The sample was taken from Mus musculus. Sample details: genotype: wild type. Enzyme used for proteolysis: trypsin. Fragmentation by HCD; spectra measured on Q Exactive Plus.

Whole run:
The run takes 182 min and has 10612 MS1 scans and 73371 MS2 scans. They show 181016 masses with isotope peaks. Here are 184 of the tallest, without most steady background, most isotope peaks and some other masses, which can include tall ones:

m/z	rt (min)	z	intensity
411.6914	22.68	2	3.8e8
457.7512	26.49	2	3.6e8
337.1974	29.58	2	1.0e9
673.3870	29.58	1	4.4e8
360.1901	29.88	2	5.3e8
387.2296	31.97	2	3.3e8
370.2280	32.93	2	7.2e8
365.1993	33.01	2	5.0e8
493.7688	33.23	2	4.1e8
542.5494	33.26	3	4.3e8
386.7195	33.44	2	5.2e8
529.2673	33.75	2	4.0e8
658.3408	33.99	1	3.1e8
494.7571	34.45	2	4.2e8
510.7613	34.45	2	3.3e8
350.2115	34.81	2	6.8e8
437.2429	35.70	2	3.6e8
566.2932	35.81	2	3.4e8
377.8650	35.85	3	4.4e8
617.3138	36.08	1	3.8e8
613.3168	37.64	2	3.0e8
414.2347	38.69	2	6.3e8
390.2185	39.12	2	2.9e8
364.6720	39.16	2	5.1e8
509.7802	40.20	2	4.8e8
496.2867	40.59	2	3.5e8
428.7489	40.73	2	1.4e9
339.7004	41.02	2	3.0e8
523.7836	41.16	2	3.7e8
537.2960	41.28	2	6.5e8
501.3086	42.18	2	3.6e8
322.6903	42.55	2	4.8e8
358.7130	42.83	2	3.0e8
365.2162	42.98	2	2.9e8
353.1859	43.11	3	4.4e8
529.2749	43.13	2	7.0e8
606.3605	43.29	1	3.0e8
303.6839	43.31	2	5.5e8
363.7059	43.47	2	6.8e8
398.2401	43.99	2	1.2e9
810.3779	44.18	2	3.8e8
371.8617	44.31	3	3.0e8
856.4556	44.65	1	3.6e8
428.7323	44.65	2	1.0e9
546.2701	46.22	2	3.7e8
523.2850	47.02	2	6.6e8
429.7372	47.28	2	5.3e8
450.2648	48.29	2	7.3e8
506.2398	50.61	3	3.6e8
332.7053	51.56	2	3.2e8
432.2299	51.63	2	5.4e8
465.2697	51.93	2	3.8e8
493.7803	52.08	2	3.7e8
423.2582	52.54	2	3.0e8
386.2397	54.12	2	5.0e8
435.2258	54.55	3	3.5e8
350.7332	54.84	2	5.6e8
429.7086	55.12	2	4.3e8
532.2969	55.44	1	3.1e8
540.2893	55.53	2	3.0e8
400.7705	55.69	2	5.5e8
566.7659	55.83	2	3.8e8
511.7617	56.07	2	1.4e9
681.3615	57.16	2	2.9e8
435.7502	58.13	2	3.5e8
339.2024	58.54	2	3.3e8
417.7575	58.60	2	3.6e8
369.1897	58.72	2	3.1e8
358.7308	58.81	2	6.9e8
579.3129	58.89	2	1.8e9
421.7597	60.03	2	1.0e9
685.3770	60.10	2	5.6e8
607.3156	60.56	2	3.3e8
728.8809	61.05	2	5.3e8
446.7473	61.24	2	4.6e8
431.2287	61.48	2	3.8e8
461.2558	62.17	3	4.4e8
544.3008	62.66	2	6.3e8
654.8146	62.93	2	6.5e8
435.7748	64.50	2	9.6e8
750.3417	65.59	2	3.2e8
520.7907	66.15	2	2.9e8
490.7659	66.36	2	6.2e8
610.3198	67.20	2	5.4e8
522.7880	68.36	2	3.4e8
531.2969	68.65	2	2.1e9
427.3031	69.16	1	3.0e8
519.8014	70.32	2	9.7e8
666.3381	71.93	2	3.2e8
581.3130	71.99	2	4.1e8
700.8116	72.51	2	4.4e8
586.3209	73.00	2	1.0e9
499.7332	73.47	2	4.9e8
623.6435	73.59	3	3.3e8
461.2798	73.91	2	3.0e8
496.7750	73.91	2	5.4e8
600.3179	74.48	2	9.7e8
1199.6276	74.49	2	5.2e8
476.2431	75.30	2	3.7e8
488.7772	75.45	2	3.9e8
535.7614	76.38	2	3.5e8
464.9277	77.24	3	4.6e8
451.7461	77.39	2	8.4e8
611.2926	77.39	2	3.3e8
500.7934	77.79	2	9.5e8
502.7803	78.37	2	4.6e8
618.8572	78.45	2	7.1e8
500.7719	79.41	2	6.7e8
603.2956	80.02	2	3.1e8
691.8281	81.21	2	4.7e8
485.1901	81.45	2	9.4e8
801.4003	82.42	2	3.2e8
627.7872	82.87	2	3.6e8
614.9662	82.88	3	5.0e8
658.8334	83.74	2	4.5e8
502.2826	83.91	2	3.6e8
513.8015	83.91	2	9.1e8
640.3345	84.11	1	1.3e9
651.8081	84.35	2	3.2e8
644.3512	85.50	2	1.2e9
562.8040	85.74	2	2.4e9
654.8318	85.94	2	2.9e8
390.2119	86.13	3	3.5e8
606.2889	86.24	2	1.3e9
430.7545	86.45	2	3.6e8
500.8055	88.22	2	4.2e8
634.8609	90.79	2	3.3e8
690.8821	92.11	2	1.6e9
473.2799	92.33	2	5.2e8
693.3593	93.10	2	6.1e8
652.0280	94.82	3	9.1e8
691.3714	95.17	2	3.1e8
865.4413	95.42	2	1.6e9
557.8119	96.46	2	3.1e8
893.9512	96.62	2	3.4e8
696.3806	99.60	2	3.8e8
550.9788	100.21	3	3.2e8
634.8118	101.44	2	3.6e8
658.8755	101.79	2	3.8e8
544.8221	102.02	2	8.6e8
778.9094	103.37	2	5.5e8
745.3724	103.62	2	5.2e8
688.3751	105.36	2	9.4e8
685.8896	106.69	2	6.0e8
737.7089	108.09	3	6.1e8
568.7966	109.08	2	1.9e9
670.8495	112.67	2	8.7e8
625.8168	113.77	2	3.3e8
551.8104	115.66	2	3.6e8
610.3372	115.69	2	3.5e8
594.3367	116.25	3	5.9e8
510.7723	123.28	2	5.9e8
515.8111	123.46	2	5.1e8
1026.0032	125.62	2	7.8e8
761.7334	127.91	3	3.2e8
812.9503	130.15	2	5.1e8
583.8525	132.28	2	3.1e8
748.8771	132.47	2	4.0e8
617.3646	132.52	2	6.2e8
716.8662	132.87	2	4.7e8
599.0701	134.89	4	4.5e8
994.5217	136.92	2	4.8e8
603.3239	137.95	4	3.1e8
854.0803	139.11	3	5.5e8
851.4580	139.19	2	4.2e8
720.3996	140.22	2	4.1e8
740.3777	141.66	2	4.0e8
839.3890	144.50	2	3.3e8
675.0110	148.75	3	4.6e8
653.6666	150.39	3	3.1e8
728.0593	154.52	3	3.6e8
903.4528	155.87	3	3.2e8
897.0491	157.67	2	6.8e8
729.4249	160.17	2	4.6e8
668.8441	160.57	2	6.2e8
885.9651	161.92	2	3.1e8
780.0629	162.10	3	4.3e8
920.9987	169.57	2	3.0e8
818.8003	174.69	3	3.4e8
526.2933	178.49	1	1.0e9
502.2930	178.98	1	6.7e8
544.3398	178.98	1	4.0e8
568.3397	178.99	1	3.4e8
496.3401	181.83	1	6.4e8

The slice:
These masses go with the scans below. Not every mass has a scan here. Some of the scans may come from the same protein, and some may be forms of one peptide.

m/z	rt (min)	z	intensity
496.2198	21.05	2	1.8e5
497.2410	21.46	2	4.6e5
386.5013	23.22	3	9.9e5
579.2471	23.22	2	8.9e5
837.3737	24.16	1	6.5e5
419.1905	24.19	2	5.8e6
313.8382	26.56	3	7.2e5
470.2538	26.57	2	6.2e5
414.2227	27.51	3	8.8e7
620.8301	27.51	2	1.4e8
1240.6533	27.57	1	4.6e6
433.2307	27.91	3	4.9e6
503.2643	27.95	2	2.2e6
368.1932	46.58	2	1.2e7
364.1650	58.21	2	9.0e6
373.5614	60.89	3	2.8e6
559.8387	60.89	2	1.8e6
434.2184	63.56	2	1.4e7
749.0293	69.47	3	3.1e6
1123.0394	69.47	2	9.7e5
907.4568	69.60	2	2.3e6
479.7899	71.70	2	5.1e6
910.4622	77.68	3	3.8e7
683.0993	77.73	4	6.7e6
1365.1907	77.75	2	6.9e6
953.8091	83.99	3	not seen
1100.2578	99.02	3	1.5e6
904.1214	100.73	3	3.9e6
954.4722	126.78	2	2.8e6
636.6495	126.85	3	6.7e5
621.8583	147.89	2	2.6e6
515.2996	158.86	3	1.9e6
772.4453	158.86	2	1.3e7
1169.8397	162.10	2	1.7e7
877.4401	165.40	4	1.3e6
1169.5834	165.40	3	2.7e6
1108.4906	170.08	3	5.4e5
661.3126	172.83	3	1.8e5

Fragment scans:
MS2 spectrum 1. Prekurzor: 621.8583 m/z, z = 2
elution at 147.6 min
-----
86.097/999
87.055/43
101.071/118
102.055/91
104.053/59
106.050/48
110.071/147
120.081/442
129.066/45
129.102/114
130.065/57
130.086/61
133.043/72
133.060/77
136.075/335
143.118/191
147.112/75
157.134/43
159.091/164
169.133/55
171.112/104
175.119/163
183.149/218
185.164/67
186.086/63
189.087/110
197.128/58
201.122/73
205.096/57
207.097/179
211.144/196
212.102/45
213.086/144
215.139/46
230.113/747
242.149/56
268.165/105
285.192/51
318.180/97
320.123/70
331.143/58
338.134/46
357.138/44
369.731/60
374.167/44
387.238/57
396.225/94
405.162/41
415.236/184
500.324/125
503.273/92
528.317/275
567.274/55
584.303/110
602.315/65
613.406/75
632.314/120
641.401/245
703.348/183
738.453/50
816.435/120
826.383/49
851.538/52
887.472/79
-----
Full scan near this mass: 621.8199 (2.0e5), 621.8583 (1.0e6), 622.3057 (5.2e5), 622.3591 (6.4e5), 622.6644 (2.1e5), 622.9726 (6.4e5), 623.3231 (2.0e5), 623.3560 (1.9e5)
Best candidate: IPIGFIPLGQTS - confident
Labelled peaks: 86.097 imm(L/I), 101.071 imm(Q), 106.050 y1, 120.081 imm(F), 183.149 a2, 189.087 y2-H2O, 207.097 y2, 211.144 b2, 268.165 internal PIG, 318.180 internal IGF, 374.167 y4-H2O, 396.225 internal PLGQ, 415.236 internal PIGF, 500.324 a5, 528.317 b5, 584.303 y6-H2O, 602.315 y6, 613.406 a6, 641.401 b6, 738.453 b7, 851.538 b8

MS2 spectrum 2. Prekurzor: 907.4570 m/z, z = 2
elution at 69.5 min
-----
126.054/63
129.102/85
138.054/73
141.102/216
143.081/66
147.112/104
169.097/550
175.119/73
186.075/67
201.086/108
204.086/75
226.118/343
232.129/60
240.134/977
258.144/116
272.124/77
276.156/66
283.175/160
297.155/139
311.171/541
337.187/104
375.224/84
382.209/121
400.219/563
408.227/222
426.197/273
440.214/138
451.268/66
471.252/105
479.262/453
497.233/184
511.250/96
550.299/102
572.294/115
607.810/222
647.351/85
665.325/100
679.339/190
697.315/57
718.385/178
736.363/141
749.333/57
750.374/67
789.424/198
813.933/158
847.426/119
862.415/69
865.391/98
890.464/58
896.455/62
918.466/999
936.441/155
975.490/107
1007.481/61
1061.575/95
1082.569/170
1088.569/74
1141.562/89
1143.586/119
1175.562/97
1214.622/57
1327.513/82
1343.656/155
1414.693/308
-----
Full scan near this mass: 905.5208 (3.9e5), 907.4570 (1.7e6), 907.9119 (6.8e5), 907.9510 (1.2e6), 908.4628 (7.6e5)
Best candidate: APAPAAPAAAEPQAEAPAAAA - confident
Labelled peaks: 141.102 a2, 143.081 y2-H2O, 169.097 b2, 201.086 internal AE, 226.118 internal PQ, 232.129 y3, 240.134 b3, 272.124 internal AAE, 297.155 internal PQA, 311.171 internal APAA, 337.187 b4, 400.219 y5, 408.227 b5, 426.197 internal AEPQ, 440.214 internal PAAAE, 451.268 a6, 471.252 y6, 479.262 b6, 497.233 internal PQAEA, 647.351 b8, 718.385 b9, 789.424 b10, 918.466 b11, 1007.481 y11-H2O, 1143.586 b13, 1214.622 b14, 1343.656 b15, 1414.693 b16

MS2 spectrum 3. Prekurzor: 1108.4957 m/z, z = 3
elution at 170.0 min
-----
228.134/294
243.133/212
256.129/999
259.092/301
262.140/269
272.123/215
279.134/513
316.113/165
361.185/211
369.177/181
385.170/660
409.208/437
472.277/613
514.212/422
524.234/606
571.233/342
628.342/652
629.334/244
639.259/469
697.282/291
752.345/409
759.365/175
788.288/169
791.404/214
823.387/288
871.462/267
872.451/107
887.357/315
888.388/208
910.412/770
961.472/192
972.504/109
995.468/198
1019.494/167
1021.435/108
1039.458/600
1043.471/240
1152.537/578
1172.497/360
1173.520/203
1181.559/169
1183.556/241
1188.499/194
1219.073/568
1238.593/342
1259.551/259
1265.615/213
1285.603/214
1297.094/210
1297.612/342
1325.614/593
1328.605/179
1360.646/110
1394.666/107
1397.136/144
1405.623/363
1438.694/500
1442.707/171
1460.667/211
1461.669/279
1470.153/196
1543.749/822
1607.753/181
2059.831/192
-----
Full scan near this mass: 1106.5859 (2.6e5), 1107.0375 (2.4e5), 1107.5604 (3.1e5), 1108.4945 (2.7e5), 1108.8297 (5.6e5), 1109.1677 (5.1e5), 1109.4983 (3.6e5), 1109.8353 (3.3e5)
Best candidate: [+42.0106]-AAAEEGC[+57.0215]GVGVEDDRELEELLESALDDFDK - confident
Labelled peaks: 228.134 a3, 243.133 internal EL, 256.129 b3, 259.092 internal EE, 262.140 y2, 272.123 internal AAE, 316.113 internal EEG, 385.170 b4, 409.208 y3, 514.212 b5, 524.234 y4, 571.233 b6, 639.259 y5, 752.345 y6, 788.288 b8, 823.387 y7, 887.357 b9, 910.412 y8, 961.472 y16^2+, 1021.435 y9-H2O, 1039.458 y9, 1152.537 y10, 1172.497 b12, 1181.559 y20-H2O^2+, 1219.073 y21^2+, 1265.615 y11, 1297.094 y23^2+, 1394.666 y12, 1397.136 y25-NH3^2+, 1405.623 y25^2+, 1470.153 y26^2+

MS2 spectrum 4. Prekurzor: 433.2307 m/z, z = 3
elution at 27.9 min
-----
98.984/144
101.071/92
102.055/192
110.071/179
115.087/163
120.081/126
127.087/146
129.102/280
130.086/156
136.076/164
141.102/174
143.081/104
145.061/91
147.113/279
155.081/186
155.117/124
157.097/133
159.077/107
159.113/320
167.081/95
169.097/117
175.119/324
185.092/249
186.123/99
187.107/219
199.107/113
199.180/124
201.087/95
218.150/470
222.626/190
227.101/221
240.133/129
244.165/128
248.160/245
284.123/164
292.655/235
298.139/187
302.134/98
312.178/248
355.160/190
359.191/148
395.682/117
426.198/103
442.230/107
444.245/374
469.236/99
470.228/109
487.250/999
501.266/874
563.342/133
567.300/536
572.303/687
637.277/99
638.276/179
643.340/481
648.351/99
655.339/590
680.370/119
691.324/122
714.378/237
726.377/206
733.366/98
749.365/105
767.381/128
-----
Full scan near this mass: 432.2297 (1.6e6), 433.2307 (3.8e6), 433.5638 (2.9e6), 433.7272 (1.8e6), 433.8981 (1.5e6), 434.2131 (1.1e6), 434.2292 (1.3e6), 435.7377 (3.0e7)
Best candidate: [+57.0215]-KTEAPAAAGPEAK - tentative; or K[+57.0215]TEAPAAAGPEAK - doubtful
Labelled peaks (best match): 102.055 imm(E), 115.087 internal AA-CO, 127.087 internal GP-CO, 129.102 y1-H2O, 130.086 y1-NH3, 141.102 internal AP-CO, 143.081 internal AA, 147.113 y1, 155.081 internal GP, 169.097 internal AP, 186.123 b1, 199.107 internal PE-CO, 201.087 internal EA, 218.150 y2, 222.626 y4^2+, 227.101 internal PE, 240.133 internal APA, 284.123 internal GPE, 292.655 b5^2+, 298.139 internal EAP, 302.134 internal TEA, 355.160 internal AGPE, 444.245 y4, 469.236 b4-H2O, 470.228 b4-NH3, 487.250 b4, 501.266 y5, 572.303 y6, 643.340 y7, 655.339 b6, 714.378 y8, 726.377 b7

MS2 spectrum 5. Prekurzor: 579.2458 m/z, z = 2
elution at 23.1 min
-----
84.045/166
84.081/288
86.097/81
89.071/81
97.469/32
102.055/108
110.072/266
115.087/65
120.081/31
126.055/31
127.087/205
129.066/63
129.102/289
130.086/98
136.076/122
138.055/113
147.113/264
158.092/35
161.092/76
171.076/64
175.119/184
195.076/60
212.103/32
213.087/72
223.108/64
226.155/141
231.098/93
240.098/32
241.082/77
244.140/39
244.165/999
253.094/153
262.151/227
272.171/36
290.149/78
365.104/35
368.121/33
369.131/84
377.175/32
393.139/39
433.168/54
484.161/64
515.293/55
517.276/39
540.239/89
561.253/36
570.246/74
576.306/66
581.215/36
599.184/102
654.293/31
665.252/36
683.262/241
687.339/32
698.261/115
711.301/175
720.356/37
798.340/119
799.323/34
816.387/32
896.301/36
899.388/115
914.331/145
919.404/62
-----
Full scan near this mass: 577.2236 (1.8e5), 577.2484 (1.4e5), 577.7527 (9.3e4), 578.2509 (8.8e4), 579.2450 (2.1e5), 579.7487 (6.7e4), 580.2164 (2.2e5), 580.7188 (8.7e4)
Best candidate: AC[+57.0215]HDDVTDPK - confident
Labelled peaks: 84.081 imm(K-NH3), 110.072 imm(H), 129.102 y1-H2O, 130.086 y1-NH3, 147.113 y1, 226.155 y2-H2O, 244.165 y2, 368.121 internal HDD, 369.131 b3, 484.161 b4, 570.246 prec-H2O^2+, 599.184 b5, 698.261 b6, 914.331 b8

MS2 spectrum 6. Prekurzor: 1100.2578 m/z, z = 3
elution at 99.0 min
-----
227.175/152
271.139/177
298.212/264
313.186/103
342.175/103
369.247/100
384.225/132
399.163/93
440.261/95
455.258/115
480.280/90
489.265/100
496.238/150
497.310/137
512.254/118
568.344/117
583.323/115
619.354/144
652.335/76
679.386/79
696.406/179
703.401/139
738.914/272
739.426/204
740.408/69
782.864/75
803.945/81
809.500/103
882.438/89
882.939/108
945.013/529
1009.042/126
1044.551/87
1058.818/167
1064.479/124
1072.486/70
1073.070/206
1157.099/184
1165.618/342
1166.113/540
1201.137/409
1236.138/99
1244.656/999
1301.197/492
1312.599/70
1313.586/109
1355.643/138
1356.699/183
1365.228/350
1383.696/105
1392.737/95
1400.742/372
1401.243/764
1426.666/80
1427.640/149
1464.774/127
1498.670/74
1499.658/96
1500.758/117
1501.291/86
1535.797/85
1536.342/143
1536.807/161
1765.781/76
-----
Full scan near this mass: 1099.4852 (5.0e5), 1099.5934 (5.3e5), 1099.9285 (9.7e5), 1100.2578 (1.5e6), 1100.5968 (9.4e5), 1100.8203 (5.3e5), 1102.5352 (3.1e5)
Best candidate: unknown

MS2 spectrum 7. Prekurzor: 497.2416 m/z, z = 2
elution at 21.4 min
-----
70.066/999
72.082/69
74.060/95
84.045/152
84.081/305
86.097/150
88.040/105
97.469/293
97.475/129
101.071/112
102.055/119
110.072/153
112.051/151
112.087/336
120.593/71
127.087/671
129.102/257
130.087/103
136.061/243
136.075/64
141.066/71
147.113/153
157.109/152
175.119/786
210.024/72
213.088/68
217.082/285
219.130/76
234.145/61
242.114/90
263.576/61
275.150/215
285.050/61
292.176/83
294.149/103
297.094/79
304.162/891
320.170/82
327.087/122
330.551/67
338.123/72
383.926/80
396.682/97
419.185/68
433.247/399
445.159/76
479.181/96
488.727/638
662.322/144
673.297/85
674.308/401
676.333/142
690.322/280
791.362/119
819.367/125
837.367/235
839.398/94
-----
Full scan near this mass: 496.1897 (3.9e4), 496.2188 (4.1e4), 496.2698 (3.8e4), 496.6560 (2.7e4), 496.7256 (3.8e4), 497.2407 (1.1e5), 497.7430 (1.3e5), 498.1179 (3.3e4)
Best candidate: RYPSGEER - fairly confident
Labelled peaks: 70.066 imm(P), 84.045 imm(E-H2O), 102.055 imm(E), 112.087 imm(R-NH3), 136.075 imm(Y), 157.109 y1-H2O, 175.119 y1, 242.114 internal PSG, 292.176 a2, 304.162 y2, 320.170 b2, 419.185 y7^2+, 488.727 prec-NH3^2+, 662.322 a6, 673.297 b6-NH3, 674.308 y6, 690.322 b6, 791.362 a7, 819.367 b7, 837.367 y7

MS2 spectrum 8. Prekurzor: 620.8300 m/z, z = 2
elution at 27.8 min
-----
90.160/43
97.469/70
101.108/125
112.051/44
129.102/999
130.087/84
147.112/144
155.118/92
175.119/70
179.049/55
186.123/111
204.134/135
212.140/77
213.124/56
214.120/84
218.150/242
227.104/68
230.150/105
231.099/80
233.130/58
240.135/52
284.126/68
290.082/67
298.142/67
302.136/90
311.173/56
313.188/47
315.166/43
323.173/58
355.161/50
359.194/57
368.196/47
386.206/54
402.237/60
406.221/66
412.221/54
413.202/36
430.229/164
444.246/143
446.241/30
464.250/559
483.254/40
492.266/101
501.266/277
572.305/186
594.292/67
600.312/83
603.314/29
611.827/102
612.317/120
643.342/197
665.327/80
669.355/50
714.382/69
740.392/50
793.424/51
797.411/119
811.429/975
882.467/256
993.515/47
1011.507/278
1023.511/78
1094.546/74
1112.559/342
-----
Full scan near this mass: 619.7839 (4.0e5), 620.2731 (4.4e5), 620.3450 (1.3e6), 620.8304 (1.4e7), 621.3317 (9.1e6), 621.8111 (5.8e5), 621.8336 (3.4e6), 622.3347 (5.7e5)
Best candidate: KTEAPAAAGPEAK - confident
Labelled peaks: 101.108 a1, 129.102 y1-H2O, 130.087 y1-NH3, 147.112 y1, 212.140 b2-H2O, 213.124 b2-NH3, 214.120 internal AAA, 218.150 y2, 227.104 internal PE, 230.150 b2, 231.099 internal TE, 240.135 internal APA, 284.126 internal GPE, 298.142 internal EAP, 302.136 internal TEA, 311.173 internal APAA, 355.161 internal AGPE, 359.194 b3, 402.237 a4, 406.221 y9^2+, 412.221 b4-H2O, 413.202 b4-NH3, 430.229 b4, 444.246 y4, 483.254 y5-H2O, 501.266 y5, 572.305 y6, 611.827 prec-H2O^2+, 612.317 prec-NH3^2+, 643.342 y7, 669.355 b7, 714.382 y8, 740.392 b8, 793.424 y9-H2O, 797.411 b9, 811.429 y9, 882.467 y10, 1011.507 y11, 1023.511 b11, 1094.546 b12, 1112.559 y12

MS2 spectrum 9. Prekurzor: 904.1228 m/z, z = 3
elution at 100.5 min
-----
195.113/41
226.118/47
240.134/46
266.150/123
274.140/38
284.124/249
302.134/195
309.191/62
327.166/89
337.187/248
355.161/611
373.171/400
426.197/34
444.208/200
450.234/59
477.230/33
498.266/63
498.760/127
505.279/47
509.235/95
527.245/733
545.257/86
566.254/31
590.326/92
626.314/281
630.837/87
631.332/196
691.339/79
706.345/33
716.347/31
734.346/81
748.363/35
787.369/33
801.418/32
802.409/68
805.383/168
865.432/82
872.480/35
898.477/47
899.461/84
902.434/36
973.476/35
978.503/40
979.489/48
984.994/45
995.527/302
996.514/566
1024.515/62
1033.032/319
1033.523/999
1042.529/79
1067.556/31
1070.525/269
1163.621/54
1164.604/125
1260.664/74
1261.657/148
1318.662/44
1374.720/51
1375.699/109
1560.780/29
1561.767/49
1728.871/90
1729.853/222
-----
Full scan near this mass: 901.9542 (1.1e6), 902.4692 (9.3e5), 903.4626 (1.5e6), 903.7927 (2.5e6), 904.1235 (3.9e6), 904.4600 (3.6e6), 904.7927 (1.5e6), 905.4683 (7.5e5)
Best candidate: unidentified

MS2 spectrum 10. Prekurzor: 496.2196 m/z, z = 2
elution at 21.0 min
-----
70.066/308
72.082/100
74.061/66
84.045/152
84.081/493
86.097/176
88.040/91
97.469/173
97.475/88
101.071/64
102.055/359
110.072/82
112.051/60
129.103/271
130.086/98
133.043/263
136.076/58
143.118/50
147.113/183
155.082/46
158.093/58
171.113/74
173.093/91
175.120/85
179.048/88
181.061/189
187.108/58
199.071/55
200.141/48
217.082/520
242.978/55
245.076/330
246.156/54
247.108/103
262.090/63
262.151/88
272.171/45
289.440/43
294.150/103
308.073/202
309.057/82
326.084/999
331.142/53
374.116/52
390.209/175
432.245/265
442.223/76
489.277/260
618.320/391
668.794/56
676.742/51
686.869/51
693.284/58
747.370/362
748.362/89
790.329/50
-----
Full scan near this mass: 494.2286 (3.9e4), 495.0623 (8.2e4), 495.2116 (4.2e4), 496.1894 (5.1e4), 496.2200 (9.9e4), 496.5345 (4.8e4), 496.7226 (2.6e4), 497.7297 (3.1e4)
Best candidate: DEEEVQSR - confident
Labelled peaks: 72.082 imm(V), 84.045 imm(E-H2O), 88.040 a1, 101.071 imm(Q), 102.055 imm(E), 158.093 y1-NH3, 175.120 y1, 217.082 a2, 245.076 b2, 262.151 y2, 374.116 b3, 390.209 y3, 489.277 y4, 618.320 y5

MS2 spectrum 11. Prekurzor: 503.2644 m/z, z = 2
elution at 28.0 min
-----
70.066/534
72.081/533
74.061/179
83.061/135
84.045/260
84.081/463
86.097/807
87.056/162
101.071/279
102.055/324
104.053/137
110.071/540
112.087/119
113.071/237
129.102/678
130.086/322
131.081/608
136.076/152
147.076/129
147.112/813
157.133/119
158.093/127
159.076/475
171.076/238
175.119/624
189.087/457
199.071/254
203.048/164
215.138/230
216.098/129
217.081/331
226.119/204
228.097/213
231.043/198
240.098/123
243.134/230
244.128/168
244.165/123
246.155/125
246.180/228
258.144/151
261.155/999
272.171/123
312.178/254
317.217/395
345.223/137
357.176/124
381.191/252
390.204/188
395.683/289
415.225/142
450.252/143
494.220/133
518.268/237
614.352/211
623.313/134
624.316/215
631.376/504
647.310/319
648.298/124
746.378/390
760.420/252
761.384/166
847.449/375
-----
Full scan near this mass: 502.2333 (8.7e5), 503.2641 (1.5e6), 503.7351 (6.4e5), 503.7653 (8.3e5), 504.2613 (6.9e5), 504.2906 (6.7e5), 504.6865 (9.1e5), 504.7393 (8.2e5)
Best candidate: ASSEQSVAVK - confident
Labelled peaks: 72.081 imm(V), 84.045 imm(E-H2O), 84.081 imm(K-NH3), 101.071 imm(Q), 102.055 imm(E), 129.102 y1-H2O, 130.086 y1-NH3, 131.081 a2, 147.112 y1, 159.076 b2, 228.097 b3-H2O, 246.180 y2, 258.144 internal SVA, 317.217 y3, 415.225 y8-H2O^2+, 614.352 y6-NH3, 631.376 y6, 760.420 y7, 847.449 y8

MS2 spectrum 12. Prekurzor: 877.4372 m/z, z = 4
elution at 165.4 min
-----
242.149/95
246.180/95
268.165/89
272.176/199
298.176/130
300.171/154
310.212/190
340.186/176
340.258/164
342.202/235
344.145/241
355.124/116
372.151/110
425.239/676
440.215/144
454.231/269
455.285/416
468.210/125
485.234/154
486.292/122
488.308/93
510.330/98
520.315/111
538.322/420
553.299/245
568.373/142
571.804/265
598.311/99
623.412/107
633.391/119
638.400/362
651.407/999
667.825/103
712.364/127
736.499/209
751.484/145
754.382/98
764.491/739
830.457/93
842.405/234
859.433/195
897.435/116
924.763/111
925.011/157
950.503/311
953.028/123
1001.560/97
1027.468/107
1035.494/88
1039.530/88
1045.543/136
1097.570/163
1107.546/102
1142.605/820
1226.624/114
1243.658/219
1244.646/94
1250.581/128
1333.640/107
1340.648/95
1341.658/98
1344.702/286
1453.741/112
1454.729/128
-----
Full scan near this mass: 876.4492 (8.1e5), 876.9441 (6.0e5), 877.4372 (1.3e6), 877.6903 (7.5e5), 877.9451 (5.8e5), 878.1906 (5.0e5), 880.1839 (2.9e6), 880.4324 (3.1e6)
Best candidate: QENIINFFEDNFVPEINVTTPSQNEVLEVK - fairly confident
Labelled peaks: 246.180 y2, 340.186 internal PEI, 342.202 internal EVL, 355.124 b3-NH3, 372.151 b3, 454.231 internal PEIN, 468.210 b4-NH3, 485.234 b4, 488.308 y4, 553.299 internal PEINV, 571.804 y10^2+, 598.311 b5, 712.364 b6, 830.457 y7, 842.405 b7-NH3, 859.433 b7, 1045.543 y9, 1142.605 y10, 1226.624 y11-NH3, 1243.658 y11, 1250.581 b10, 1344.702 y12

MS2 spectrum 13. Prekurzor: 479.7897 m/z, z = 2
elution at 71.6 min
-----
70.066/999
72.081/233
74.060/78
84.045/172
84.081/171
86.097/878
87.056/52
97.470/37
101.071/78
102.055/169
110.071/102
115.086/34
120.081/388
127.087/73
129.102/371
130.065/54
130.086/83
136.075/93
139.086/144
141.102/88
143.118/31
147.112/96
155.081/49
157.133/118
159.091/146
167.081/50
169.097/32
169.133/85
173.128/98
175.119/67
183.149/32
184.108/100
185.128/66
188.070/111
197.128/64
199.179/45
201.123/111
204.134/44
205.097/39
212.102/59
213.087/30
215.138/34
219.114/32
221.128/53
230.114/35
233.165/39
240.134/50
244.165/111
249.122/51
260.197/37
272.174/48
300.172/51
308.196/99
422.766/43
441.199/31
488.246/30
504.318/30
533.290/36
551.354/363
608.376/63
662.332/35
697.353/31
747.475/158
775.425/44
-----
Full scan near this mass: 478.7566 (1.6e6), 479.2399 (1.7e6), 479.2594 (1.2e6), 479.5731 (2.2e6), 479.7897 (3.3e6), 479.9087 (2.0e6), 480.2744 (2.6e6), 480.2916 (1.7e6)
Best candidate: [+57.0215]-GPPVPPLPK - fairly confident
Labelled peaks: 70.066 imm(P), 72.081 imm(V), 84.081 imm(K-NH3), 86.097 imm(L/I), 87.056 a1, 129.102 y1-H2O, 130.086 y1-NH3, 147.112 y1, 169.133 internal PV-CO, 184.108 a2, 197.128 internal PV, 212.102 b2, 244.165 y2, 308.196 internal PPL, 422.766 y8^2+, 504.318 internal PVPPL, 551.354 y5, 747.475 y7

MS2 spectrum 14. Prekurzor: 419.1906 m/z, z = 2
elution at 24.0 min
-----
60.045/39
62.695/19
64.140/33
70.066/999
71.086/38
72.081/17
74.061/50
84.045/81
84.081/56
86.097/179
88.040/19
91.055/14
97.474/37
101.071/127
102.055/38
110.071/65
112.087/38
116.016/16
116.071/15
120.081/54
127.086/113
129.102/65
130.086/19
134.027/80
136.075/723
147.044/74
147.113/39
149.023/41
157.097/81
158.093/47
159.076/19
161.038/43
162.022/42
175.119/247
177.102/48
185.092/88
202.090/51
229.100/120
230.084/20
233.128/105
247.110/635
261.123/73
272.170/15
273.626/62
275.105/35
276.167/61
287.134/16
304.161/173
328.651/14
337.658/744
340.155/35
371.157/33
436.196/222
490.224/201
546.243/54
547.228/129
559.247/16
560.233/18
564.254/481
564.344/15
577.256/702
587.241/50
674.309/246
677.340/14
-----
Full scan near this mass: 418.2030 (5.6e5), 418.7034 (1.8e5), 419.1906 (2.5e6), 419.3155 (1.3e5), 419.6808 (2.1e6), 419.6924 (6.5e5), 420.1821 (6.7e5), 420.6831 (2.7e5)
Compared with scan 7, this peptide measures about 156.10 Da lighter. Recurring here: that scan's y1, y2 and y6.
Best candidate: YPSGEER - confident
Labelled peaks: 60.045 imm(S), 70.066 imm(P), 84.045 imm(E-H2O), 102.055 imm(E), 112.087 imm(R-NH3), 136.075 imm(Y), 157.097 internal PS-CO, 158.093 y1-NH3, 175.119 y1, 185.092 internal PS, 233.128 a2, 261.123 b2, 287.134 y2-NH3, 304.161 y2, 328.651 y6-H2O^2+, 337.658 y6^2+, 371.157 internal PSGE, 490.224 y4, 559.247 y5-H2O, 560.233 y5-NH3, 577.256 y5, 674.309 y6

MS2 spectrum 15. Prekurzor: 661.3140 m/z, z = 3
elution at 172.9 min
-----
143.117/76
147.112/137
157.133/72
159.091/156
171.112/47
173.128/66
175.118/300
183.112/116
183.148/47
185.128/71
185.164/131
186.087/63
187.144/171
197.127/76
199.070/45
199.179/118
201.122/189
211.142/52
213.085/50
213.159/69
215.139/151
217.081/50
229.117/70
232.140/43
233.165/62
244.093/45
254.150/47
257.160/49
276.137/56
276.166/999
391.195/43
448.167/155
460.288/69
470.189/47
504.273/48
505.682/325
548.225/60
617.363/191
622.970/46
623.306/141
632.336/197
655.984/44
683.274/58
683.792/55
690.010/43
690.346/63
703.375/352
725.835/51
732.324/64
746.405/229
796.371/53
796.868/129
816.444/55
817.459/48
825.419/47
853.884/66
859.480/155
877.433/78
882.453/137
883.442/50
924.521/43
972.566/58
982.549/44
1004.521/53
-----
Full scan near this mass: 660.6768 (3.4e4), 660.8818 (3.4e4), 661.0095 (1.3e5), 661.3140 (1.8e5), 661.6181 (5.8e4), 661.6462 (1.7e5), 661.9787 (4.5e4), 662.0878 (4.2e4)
Best candidate: unknown

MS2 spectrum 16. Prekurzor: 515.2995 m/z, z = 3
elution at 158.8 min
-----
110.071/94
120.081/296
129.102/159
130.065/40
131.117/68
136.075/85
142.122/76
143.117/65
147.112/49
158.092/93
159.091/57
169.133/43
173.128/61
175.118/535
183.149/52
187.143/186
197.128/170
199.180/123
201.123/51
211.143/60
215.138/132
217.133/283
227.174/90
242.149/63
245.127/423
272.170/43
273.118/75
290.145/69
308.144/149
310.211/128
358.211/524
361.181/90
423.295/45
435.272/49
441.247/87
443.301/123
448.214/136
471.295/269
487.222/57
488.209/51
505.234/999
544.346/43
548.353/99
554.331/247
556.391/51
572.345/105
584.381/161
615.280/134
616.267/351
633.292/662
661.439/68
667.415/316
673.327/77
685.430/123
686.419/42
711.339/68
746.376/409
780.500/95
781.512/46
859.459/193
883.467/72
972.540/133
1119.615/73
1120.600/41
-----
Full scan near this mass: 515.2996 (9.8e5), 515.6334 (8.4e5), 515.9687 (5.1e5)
Best candidate: LTLPFLLLQGSADR - confident
Labelled peaks: 120.081 imm(F), 158.092 y1-NH3, 175.118 y1, 183.149 internal LP-CO, 187.143 a2, 197.128 b2-H2O, 199.180 internal LL-CO, 211.143 internal LP, 215.138 b2, 217.133 internal PF-CO, 227.174 internal LL, 242.149 internal LQ, 245.127 internal PF, 273.118 y2-NH3, 290.145 y2, 308.144 y6-H2O^2+, 310.211 b3-H2O, 358.211 internal LPF, 361.181 y3, 448.214 y4, 471.295 internal LPFL, 487.222 y5-H2O, 488.209 y5-NH3, 505.234 y5, 544.346 a5, 554.331 b5-H2O, 572.345 b5, 584.381 internal PFLLL, 615.280 y6-H2O, 616.267 y6-NH3, 633.292 y6, 667.415 b6-H2O, 685.430 b6, 746.376 y7, 780.500 b7-H2O, 859.459 y8, 972.540 y9, 1119.615 y10

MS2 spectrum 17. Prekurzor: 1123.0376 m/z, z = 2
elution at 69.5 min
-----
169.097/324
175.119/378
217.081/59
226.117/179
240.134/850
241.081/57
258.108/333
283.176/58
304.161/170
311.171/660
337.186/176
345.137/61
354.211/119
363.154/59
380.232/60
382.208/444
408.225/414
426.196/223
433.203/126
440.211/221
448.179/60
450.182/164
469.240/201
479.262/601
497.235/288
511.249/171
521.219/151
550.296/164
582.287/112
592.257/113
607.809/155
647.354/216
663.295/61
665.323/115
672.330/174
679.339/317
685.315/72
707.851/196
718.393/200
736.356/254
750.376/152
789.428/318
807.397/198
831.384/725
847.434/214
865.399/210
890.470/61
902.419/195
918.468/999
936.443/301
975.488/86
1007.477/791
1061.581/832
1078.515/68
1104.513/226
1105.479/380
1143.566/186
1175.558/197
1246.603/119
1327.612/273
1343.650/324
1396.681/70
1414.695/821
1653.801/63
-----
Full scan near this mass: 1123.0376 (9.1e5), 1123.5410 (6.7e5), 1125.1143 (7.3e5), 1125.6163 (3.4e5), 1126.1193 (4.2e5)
Relative to scan 2, the neutral mass is about 431.16 Da heavier. The peaks in common include that scan's b6, b8, b9, b10, b11, b13, b15 and b16. Moved by the same mass: scan 2's y3 to 663.295 (y7 here), y5 to 831.384 (y9 here), y6 to 902.419 (y10 here).
Best candidate: APAPAAPAAAEPQAEAPAAAASSEQ - confident
Labelled peaks: 169.097 b2, 217.081 internal SE, 226.117 internal PQ, 240.134 b3, 258.108 y2-H2O, 311.171 internal APAA, 337.186 b4, 345.137 y3-H2O, 363.154 y3, 380.232 a5, 382.208 internal PAAAA, 408.225 b5, 426.196 internal AEPQ, 440.211 internal PAAAE, 450.182 y4, 469.240 internal PAAAAS, 479.262 b6, 497.235 internal PQAEA, 521.219 y5, 592.257 y6, 647.354 b8, 663.295 y7, 718.393 b9, 789.428 b10, 831.384 y9, 890.470 a11, 902.419 y10, 918.468 b11, 1143.566 b13, 1327.612 y14, 1343.650 b15, 1396.681 b16-H2O, 1414.695 b16, 1653.801 b19

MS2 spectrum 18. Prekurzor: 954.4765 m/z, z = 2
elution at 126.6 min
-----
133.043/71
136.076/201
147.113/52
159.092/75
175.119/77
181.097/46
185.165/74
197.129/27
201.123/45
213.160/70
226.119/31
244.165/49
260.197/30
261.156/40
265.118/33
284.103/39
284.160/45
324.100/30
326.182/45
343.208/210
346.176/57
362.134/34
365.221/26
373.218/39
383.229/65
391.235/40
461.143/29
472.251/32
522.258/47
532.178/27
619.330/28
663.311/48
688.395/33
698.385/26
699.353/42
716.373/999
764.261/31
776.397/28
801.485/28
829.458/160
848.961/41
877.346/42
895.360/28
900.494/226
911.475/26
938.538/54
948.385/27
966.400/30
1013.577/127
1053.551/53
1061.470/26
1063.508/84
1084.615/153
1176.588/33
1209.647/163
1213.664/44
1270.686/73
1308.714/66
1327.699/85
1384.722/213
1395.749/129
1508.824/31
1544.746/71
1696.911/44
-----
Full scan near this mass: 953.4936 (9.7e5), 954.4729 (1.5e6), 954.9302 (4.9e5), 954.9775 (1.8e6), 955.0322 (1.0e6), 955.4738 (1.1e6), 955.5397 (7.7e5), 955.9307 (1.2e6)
Best candidate: LSYC[+57.0215]GGGEALAIPFEPAR - fairly confident
Labelled peaks: 133.043 imm(C(cam)), 136.076 imm(Y), 175.119 y1, 201.123 b2, 324.100 internal YC[+57.0215], 326.182 y3-NH3, 343.208 y3, 346.176 b3-H2O, 472.251 y4, 716.373 y6, 829.458 y7, 877.346 b9-H2O, 895.360 b9, 900.494 y8, 1013.577 y9, 1061.470 b11-H2O, 1084.615 y10, 1213.664 y11, 1270.686 y12, 1327.699 y13, 1384.722 y14, 1544.746 y15

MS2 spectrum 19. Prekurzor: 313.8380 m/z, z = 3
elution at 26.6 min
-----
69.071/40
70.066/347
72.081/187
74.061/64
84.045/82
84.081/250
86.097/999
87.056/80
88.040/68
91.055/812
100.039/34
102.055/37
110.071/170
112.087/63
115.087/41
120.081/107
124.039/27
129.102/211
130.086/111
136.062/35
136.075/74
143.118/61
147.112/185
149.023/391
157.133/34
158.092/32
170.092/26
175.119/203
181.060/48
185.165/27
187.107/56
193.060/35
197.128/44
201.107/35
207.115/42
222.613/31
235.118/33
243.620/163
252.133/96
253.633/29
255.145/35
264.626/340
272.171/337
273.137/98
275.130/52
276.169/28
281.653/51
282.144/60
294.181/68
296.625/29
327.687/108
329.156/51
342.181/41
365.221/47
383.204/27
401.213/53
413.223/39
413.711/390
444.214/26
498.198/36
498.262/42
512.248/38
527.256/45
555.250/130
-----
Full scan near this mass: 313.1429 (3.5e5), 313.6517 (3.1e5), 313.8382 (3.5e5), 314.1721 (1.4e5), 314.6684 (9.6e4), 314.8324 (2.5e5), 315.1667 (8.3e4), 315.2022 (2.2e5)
Best candidate: LGDRPEPR - confident
Labelled peaks: 70.066 imm(P), 84.045 imm(E-H2O), 86.097 imm(L/I), 88.040 imm(D), 102.055 imm(E), 112.087 imm(R-NH3), 143.118 a2, 158.092 y1-NH3, 175.119 y1, 201.107 y3^2+, 255.145 y2-NH3, 272.171 y2, 327.687 y5^2+, 329.156 internal GDR, 383.204 y3-H2O, 401.213 y3, 413.711 y7^2+, 498.262 y4

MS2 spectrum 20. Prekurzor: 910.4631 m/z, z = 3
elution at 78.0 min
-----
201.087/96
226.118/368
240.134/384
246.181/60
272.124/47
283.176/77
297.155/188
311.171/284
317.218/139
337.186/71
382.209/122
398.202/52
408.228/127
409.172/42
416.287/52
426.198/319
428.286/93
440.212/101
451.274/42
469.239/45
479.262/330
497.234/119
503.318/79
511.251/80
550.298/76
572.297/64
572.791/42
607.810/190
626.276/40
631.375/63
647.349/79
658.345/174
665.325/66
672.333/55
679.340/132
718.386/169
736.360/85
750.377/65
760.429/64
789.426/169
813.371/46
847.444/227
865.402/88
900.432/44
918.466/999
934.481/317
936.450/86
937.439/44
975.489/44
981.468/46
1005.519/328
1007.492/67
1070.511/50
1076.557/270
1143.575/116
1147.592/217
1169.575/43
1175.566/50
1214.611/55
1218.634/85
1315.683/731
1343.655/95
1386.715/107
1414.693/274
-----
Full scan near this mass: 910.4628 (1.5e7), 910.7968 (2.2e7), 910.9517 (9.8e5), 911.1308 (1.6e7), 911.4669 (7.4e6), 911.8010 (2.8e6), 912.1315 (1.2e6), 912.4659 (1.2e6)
Against scan 17, the neutral mass is about 484.31 Da heavier. Shared peaks include that scan's b6, b8, b9, b10, b11, b13, b15 and b16. Moved by the same mass: that scan's y3 to 847.444 (y8 here), y4 to 934.481 (y9 here), y5 to 1005.519 (y10 here), y6 to 1076.557 (y11 here), y7 to 1147.592 (y12 here).
Best candidate: APAPAAPAAAEPQAEAPAAAASSEQSVAVK - confident
Labelled peaks: 201.087 internal AE, 226.118 internal PQ, 240.134 b3, 246.181 y2, 272.124 internal AAE, 297.155 internal PQA, 311.171 internal APAA, 317.218 y3, 337.186 b4, 382.209 internal PAAAA, 408.228 b5, 416.287 y4, 426.198 internal AEPQ, 440.212 internal PAAAE, 469.239 internal PAAAAS, 479.262 b6, 497.234 internal PQAEA, 503.318 y5, 631.375 y6, 647.349 b8, 658.345 y14^2+, 718.386 b9, 789.426 b10, 847.444 y8, 918.466 b11, 934.481 y9, 1005.519 y10, 1076.557 y11, 1143.575 b13, 1147.592 y12, 1214.611 b14, 1218.634 y13, 1315.683 y14, 1343.655 b15, 1386.715 y15, 1414.693 b16

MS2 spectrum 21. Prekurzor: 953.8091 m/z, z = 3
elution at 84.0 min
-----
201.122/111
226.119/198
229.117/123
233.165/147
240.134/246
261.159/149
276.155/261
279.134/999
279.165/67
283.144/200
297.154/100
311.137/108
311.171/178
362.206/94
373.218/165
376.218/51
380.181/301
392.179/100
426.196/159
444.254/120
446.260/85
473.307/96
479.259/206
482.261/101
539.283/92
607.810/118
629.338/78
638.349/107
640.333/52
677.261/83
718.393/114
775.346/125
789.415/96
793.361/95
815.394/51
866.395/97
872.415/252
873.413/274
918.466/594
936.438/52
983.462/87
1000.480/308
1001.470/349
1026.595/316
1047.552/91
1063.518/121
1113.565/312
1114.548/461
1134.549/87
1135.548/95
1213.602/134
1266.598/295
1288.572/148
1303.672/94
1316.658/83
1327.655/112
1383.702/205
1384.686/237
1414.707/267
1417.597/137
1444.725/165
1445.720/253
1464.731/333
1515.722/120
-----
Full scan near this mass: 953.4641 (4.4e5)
Best candidate: APAPAAPAAAEPQAEAPAAAASSEQSVAVKE picked at isotope +1 - fairly confident
Labelled peaks: 240.134 b3, 276.155 y2, 297.154 internal PQA, 311.171 internal APAA, 426.196 internal AEPQ, 446.260 y4, 479.259 b6, 629.338 b8-H2O, 718.393 b9, 789.415 b10, 918.466 b11, 1063.518 y10, 1134.549 y11, 1135.548 y11 13C, 1414.707 b16, 1444.725 y15, 1445.720 y15 13C

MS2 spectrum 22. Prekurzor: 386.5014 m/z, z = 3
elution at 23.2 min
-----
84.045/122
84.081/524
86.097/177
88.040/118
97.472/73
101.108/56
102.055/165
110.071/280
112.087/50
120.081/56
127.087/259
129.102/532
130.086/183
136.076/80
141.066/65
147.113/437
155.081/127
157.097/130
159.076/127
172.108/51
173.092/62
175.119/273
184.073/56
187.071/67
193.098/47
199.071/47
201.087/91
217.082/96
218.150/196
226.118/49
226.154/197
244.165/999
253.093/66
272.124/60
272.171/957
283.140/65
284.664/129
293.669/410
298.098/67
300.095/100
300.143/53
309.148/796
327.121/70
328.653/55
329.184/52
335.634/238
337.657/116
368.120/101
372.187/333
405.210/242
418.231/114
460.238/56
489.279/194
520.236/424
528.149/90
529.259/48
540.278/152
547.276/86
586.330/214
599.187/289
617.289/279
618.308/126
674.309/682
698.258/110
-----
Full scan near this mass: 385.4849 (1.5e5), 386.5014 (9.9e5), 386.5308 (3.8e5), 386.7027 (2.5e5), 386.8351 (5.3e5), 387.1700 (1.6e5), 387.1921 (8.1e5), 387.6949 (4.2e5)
Same neutral mass as scan 5, at another charge and at about the same time. Shared peaks include scan 5's b5, b6, y1 and y2.
Best candidate: AC[+57.0215]HDDVTDPK - fairly confident
Labelled peaks: 84.081 imm(K-NH3), 88.040 imm(D), 101.108 imm(K), 110.071 imm(H), 129.102 y1-H2O, 130.086 y1-NH3, 147.113 y1, 226.154 y2-H2O, 244.165 y2, 300.095 b5^2+, 460.238 y4, 599.187 b5, 698.258 b6

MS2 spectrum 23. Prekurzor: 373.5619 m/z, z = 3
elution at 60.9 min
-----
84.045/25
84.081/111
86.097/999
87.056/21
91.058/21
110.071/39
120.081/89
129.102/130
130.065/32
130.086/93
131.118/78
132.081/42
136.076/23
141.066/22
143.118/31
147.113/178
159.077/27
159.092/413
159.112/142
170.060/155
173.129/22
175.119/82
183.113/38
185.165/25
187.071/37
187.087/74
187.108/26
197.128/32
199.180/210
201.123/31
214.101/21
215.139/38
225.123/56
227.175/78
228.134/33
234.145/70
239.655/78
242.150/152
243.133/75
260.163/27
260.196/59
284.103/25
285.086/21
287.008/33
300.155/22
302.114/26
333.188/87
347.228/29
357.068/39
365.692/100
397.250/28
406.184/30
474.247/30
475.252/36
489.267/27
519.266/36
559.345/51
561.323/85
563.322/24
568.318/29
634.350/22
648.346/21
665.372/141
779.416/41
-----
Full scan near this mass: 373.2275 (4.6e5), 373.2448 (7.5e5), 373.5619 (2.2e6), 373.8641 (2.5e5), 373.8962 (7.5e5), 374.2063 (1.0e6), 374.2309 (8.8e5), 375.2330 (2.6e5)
Best candidate: ILINPGNHLK - confident
Labelled peaks: 84.081 imm(K-NH3), 86.097 imm(L/I), 87.056 imm(N), 110.071 imm(H), 129.102 y1-H2O, 130.086 y1-NH3, 147.113 y1, 199.180 a2, 227.175 b2, 228.134 internal IN, 260.196 y2, 333.188 y6^2+, 406.184 internal PGNH, 519.266 internal PGNHL, 568.318 y5, 648.346 y6-NH3, 665.372 y6, 779.416 y7

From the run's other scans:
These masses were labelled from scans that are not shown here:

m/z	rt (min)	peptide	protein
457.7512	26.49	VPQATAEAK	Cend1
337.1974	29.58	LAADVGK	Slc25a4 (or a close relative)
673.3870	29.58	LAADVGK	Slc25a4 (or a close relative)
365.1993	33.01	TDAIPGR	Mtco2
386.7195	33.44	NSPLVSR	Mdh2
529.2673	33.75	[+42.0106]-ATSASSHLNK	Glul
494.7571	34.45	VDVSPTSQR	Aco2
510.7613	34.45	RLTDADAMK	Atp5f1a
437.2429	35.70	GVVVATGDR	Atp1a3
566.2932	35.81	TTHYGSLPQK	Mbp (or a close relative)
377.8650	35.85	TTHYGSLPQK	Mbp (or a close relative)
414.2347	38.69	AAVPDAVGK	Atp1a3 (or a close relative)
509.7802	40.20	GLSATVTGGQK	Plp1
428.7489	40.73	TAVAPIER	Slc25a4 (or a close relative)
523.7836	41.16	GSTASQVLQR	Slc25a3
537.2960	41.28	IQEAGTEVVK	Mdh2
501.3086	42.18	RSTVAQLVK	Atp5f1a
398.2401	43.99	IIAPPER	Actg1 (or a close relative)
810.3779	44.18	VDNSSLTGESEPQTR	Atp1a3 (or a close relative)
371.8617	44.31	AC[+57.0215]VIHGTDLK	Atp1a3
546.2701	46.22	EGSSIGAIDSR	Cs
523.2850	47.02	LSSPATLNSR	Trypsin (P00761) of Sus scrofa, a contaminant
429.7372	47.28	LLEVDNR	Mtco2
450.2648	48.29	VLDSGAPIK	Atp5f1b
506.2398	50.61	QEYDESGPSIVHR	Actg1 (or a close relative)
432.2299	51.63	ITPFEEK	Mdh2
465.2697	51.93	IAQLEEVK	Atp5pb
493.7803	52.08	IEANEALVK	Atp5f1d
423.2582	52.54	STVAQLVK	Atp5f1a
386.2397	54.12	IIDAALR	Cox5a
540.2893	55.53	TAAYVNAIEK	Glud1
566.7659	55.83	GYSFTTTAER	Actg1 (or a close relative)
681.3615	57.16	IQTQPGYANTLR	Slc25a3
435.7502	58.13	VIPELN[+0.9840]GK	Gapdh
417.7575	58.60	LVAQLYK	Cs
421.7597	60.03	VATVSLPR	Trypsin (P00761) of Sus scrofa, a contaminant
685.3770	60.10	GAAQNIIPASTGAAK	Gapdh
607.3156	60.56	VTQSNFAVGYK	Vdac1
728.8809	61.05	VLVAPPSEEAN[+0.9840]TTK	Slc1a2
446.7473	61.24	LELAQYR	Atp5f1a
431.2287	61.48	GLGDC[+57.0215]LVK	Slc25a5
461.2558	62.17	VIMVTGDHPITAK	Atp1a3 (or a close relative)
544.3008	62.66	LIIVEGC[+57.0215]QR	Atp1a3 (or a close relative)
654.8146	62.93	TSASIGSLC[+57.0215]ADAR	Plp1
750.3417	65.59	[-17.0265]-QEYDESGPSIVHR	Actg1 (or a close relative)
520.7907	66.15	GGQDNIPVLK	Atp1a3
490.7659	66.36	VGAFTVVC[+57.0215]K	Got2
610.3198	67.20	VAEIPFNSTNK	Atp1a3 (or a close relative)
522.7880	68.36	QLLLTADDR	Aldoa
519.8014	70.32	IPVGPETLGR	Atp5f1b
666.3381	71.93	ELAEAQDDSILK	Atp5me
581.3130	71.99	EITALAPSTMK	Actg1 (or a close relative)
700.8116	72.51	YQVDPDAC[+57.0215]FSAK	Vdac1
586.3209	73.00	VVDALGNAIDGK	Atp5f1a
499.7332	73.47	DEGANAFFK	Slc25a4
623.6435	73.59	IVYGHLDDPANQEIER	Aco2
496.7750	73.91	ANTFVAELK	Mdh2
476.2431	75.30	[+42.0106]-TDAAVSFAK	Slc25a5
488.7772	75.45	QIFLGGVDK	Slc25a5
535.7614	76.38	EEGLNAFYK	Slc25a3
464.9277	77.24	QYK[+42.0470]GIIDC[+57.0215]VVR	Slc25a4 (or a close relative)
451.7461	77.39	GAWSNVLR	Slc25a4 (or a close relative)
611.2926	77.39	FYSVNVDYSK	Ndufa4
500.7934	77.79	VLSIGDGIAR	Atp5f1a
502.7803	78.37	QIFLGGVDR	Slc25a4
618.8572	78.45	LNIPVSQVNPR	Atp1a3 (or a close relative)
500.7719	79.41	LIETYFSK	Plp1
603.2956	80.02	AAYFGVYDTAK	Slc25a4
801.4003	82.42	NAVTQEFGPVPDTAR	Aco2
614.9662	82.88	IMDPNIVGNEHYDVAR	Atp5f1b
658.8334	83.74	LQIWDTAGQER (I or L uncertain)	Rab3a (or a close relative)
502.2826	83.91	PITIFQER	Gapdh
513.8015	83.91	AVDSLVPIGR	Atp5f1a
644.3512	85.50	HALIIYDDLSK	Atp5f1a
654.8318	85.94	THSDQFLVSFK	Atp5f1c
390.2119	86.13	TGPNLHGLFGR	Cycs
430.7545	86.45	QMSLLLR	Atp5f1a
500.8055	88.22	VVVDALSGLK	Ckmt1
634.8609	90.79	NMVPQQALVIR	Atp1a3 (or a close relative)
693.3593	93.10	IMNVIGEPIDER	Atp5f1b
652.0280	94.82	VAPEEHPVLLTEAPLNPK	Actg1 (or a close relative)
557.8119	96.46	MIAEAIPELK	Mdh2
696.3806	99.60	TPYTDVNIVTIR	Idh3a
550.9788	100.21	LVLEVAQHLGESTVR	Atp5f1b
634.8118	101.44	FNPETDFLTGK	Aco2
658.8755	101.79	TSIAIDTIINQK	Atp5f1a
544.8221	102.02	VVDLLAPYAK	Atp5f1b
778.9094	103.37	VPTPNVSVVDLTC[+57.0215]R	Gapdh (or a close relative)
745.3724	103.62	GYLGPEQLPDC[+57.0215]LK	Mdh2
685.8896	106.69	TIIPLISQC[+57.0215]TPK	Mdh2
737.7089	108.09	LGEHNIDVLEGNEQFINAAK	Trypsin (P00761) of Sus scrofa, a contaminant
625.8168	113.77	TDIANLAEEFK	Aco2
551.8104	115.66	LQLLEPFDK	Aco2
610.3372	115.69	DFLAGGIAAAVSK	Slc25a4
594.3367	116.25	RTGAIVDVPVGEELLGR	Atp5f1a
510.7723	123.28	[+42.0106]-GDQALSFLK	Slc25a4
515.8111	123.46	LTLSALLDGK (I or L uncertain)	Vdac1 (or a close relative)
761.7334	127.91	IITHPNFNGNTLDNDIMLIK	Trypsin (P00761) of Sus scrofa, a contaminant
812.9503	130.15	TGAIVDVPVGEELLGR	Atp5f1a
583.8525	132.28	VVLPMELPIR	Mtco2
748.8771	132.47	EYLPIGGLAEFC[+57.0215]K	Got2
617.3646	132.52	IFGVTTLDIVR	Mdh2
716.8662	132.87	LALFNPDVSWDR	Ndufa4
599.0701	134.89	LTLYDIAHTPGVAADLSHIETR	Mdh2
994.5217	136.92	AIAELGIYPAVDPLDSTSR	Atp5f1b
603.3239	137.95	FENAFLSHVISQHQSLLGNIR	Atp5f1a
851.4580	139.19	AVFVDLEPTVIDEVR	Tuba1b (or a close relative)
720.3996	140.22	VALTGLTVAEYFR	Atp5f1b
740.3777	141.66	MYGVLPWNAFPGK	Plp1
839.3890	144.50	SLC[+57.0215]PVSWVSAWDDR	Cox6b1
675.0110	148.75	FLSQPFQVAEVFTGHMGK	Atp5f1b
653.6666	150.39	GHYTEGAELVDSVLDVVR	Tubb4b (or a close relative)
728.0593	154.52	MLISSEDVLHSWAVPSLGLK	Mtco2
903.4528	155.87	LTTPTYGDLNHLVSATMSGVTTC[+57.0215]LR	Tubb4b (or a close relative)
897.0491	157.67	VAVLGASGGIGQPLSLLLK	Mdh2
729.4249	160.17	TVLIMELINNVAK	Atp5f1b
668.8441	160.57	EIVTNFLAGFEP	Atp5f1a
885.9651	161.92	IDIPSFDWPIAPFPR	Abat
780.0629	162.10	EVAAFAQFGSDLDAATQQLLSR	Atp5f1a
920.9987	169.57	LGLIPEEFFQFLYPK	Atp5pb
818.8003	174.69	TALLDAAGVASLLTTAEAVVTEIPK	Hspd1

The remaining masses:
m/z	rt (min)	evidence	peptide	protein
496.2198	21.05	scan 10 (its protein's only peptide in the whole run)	DEEEVQSR	Trpm3 (rests on one peptide)
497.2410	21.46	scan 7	RYPSGEER	Ndufs8
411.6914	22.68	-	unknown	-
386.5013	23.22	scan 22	AC[+57.0215]HDDVTDPK	Kcnma1
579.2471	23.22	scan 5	AC[+57.0215]HDDVTDPK	Kcnma1
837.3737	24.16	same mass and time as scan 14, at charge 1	YPSGEER	Ndufs8
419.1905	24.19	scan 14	YPSGEER	Ndufs8
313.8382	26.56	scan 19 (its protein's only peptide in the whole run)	LGDRPEPR	Jph3 (rests on one peptide)
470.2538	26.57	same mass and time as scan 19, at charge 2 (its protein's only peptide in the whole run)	LGDRPEPR	Jph3 (rests on one peptide)
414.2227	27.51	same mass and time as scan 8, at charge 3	KTEAPAAAGPEAK	Basp1
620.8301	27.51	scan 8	KTEAPAAAGPEAK	Basp1
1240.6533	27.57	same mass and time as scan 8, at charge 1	KTEAPAAAGPEAK	Basp1
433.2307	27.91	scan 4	[+57.0215]-KTEAPAAAGPEAK (uncertain)	Basp1, if the peptide is right
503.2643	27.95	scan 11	ASSEQSVAVK	Basp1
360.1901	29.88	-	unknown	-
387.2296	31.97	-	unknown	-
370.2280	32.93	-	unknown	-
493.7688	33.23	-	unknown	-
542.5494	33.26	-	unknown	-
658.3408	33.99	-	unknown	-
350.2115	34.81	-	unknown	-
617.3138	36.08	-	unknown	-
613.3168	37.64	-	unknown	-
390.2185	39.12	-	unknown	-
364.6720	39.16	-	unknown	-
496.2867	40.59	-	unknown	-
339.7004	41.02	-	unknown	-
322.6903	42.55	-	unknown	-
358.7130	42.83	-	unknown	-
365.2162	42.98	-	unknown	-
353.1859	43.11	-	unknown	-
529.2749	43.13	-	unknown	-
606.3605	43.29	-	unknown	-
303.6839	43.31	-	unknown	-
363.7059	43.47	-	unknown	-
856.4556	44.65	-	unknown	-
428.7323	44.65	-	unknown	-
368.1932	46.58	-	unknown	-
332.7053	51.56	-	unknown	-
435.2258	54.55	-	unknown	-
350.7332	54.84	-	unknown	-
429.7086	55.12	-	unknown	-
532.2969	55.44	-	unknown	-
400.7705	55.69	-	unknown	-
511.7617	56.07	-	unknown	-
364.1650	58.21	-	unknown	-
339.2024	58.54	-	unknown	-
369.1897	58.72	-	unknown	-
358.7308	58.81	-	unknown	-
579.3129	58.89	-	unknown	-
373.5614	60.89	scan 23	ILINPGNHLK	Kcnma1
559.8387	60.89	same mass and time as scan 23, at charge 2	ILINPGNHLK	Kcnma1
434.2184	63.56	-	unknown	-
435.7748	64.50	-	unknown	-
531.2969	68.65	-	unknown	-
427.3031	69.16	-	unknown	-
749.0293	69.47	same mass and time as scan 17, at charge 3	APAPAAPAAAEPQAEAPAAAASSEQ	Basp1
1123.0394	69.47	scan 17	APAPAAPAAAEPQAEAPAAAASSEQ	Basp1
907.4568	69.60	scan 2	APAPAAPAAAEPQAEAPAAAA	Basp1
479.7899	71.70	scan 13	[+57.0215]-GPPVPPLPK	Amph
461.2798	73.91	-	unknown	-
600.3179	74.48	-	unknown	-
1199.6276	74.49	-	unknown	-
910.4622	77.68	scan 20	APAPAAPAAAEPQAEAPAAAASSEQSVAVK	Basp1
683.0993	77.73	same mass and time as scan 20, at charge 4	APAPAAPAAAEPQAEAPAAAASSEQSVAVK	Basp1
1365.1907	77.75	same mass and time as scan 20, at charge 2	APAPAAPAAAEPQAEAPAAAASSEQSVAVK	Basp1
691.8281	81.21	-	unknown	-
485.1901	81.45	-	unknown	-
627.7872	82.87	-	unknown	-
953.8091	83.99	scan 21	APAPAAPAAAEPQAEAPAAAASSEQSVAVKE picked at isotope +1	Basp1
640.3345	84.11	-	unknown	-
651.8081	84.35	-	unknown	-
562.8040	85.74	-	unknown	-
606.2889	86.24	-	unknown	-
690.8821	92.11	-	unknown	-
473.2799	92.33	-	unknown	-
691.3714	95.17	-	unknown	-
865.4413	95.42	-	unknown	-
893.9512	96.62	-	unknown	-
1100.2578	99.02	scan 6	unknown	-
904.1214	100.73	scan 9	unknown	-
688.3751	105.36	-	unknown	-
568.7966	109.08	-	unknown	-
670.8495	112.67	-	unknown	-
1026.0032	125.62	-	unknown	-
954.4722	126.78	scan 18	LSYC[+57.0215]GGGEALAIPFEPAR	UPF0598 protein C8orf82 homolog (Q8VE95)
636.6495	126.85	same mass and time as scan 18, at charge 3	LSYC[+57.0215]GGGEALAIPFEPAR	UPF0598 protein C8orf82 homolog (Q8VE95)
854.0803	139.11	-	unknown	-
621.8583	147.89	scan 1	IPIGFIPLGQTS	Agk
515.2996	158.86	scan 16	LTLPFLLLQGSADR	Mgll
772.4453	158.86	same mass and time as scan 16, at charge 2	LTLPFLLLQGSADR	Mgll
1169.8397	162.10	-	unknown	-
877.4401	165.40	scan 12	QENIINFFEDNFVPEINVTTPSQNEVLEVK	Amph
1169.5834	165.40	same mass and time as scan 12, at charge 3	QENIINFFEDNFVPEINVTTPSQNEVLEVK	Amph
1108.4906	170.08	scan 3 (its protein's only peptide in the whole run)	[+42.0106]-AAAEEGC[+57.0215]GVGVEDDRELEELLESALDDFDK	Pex19 (rests on one peptide)
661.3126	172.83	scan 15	unknown	-
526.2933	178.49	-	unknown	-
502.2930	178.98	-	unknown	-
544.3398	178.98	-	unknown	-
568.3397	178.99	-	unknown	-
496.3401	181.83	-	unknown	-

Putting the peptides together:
- Scans 2, 8, 11, 17, 20 and 21: 6 peptides of Brain acid soluble protein 1 (Basp1, Q91XV3). These scans cover residues 147-159 and 196-226 of its 226 residues. Scan 4 may belong here too.
- Scans 5, 22 and 23: 2 peptides of Calcium-activated potassium channel subunit alpha-1 (Kcnma1, Q08460). These scans cover residues 648-657 and 683-692 of its 1209 residues.
- Scans 7 and 14: 2 peptides of NADH dehydrogenase [ubiquinone] iron-sulfur protein 8, mitochondrial (Ndufs8, Q8K3J1). These scans cover residues 105-112 of its 212 residues.
- Scans 12 and 13: 2 peptides of Amphiphysin (Amph, Q7TQF7). These scans cover residues 300-308 and 317-346 of its 686 residues.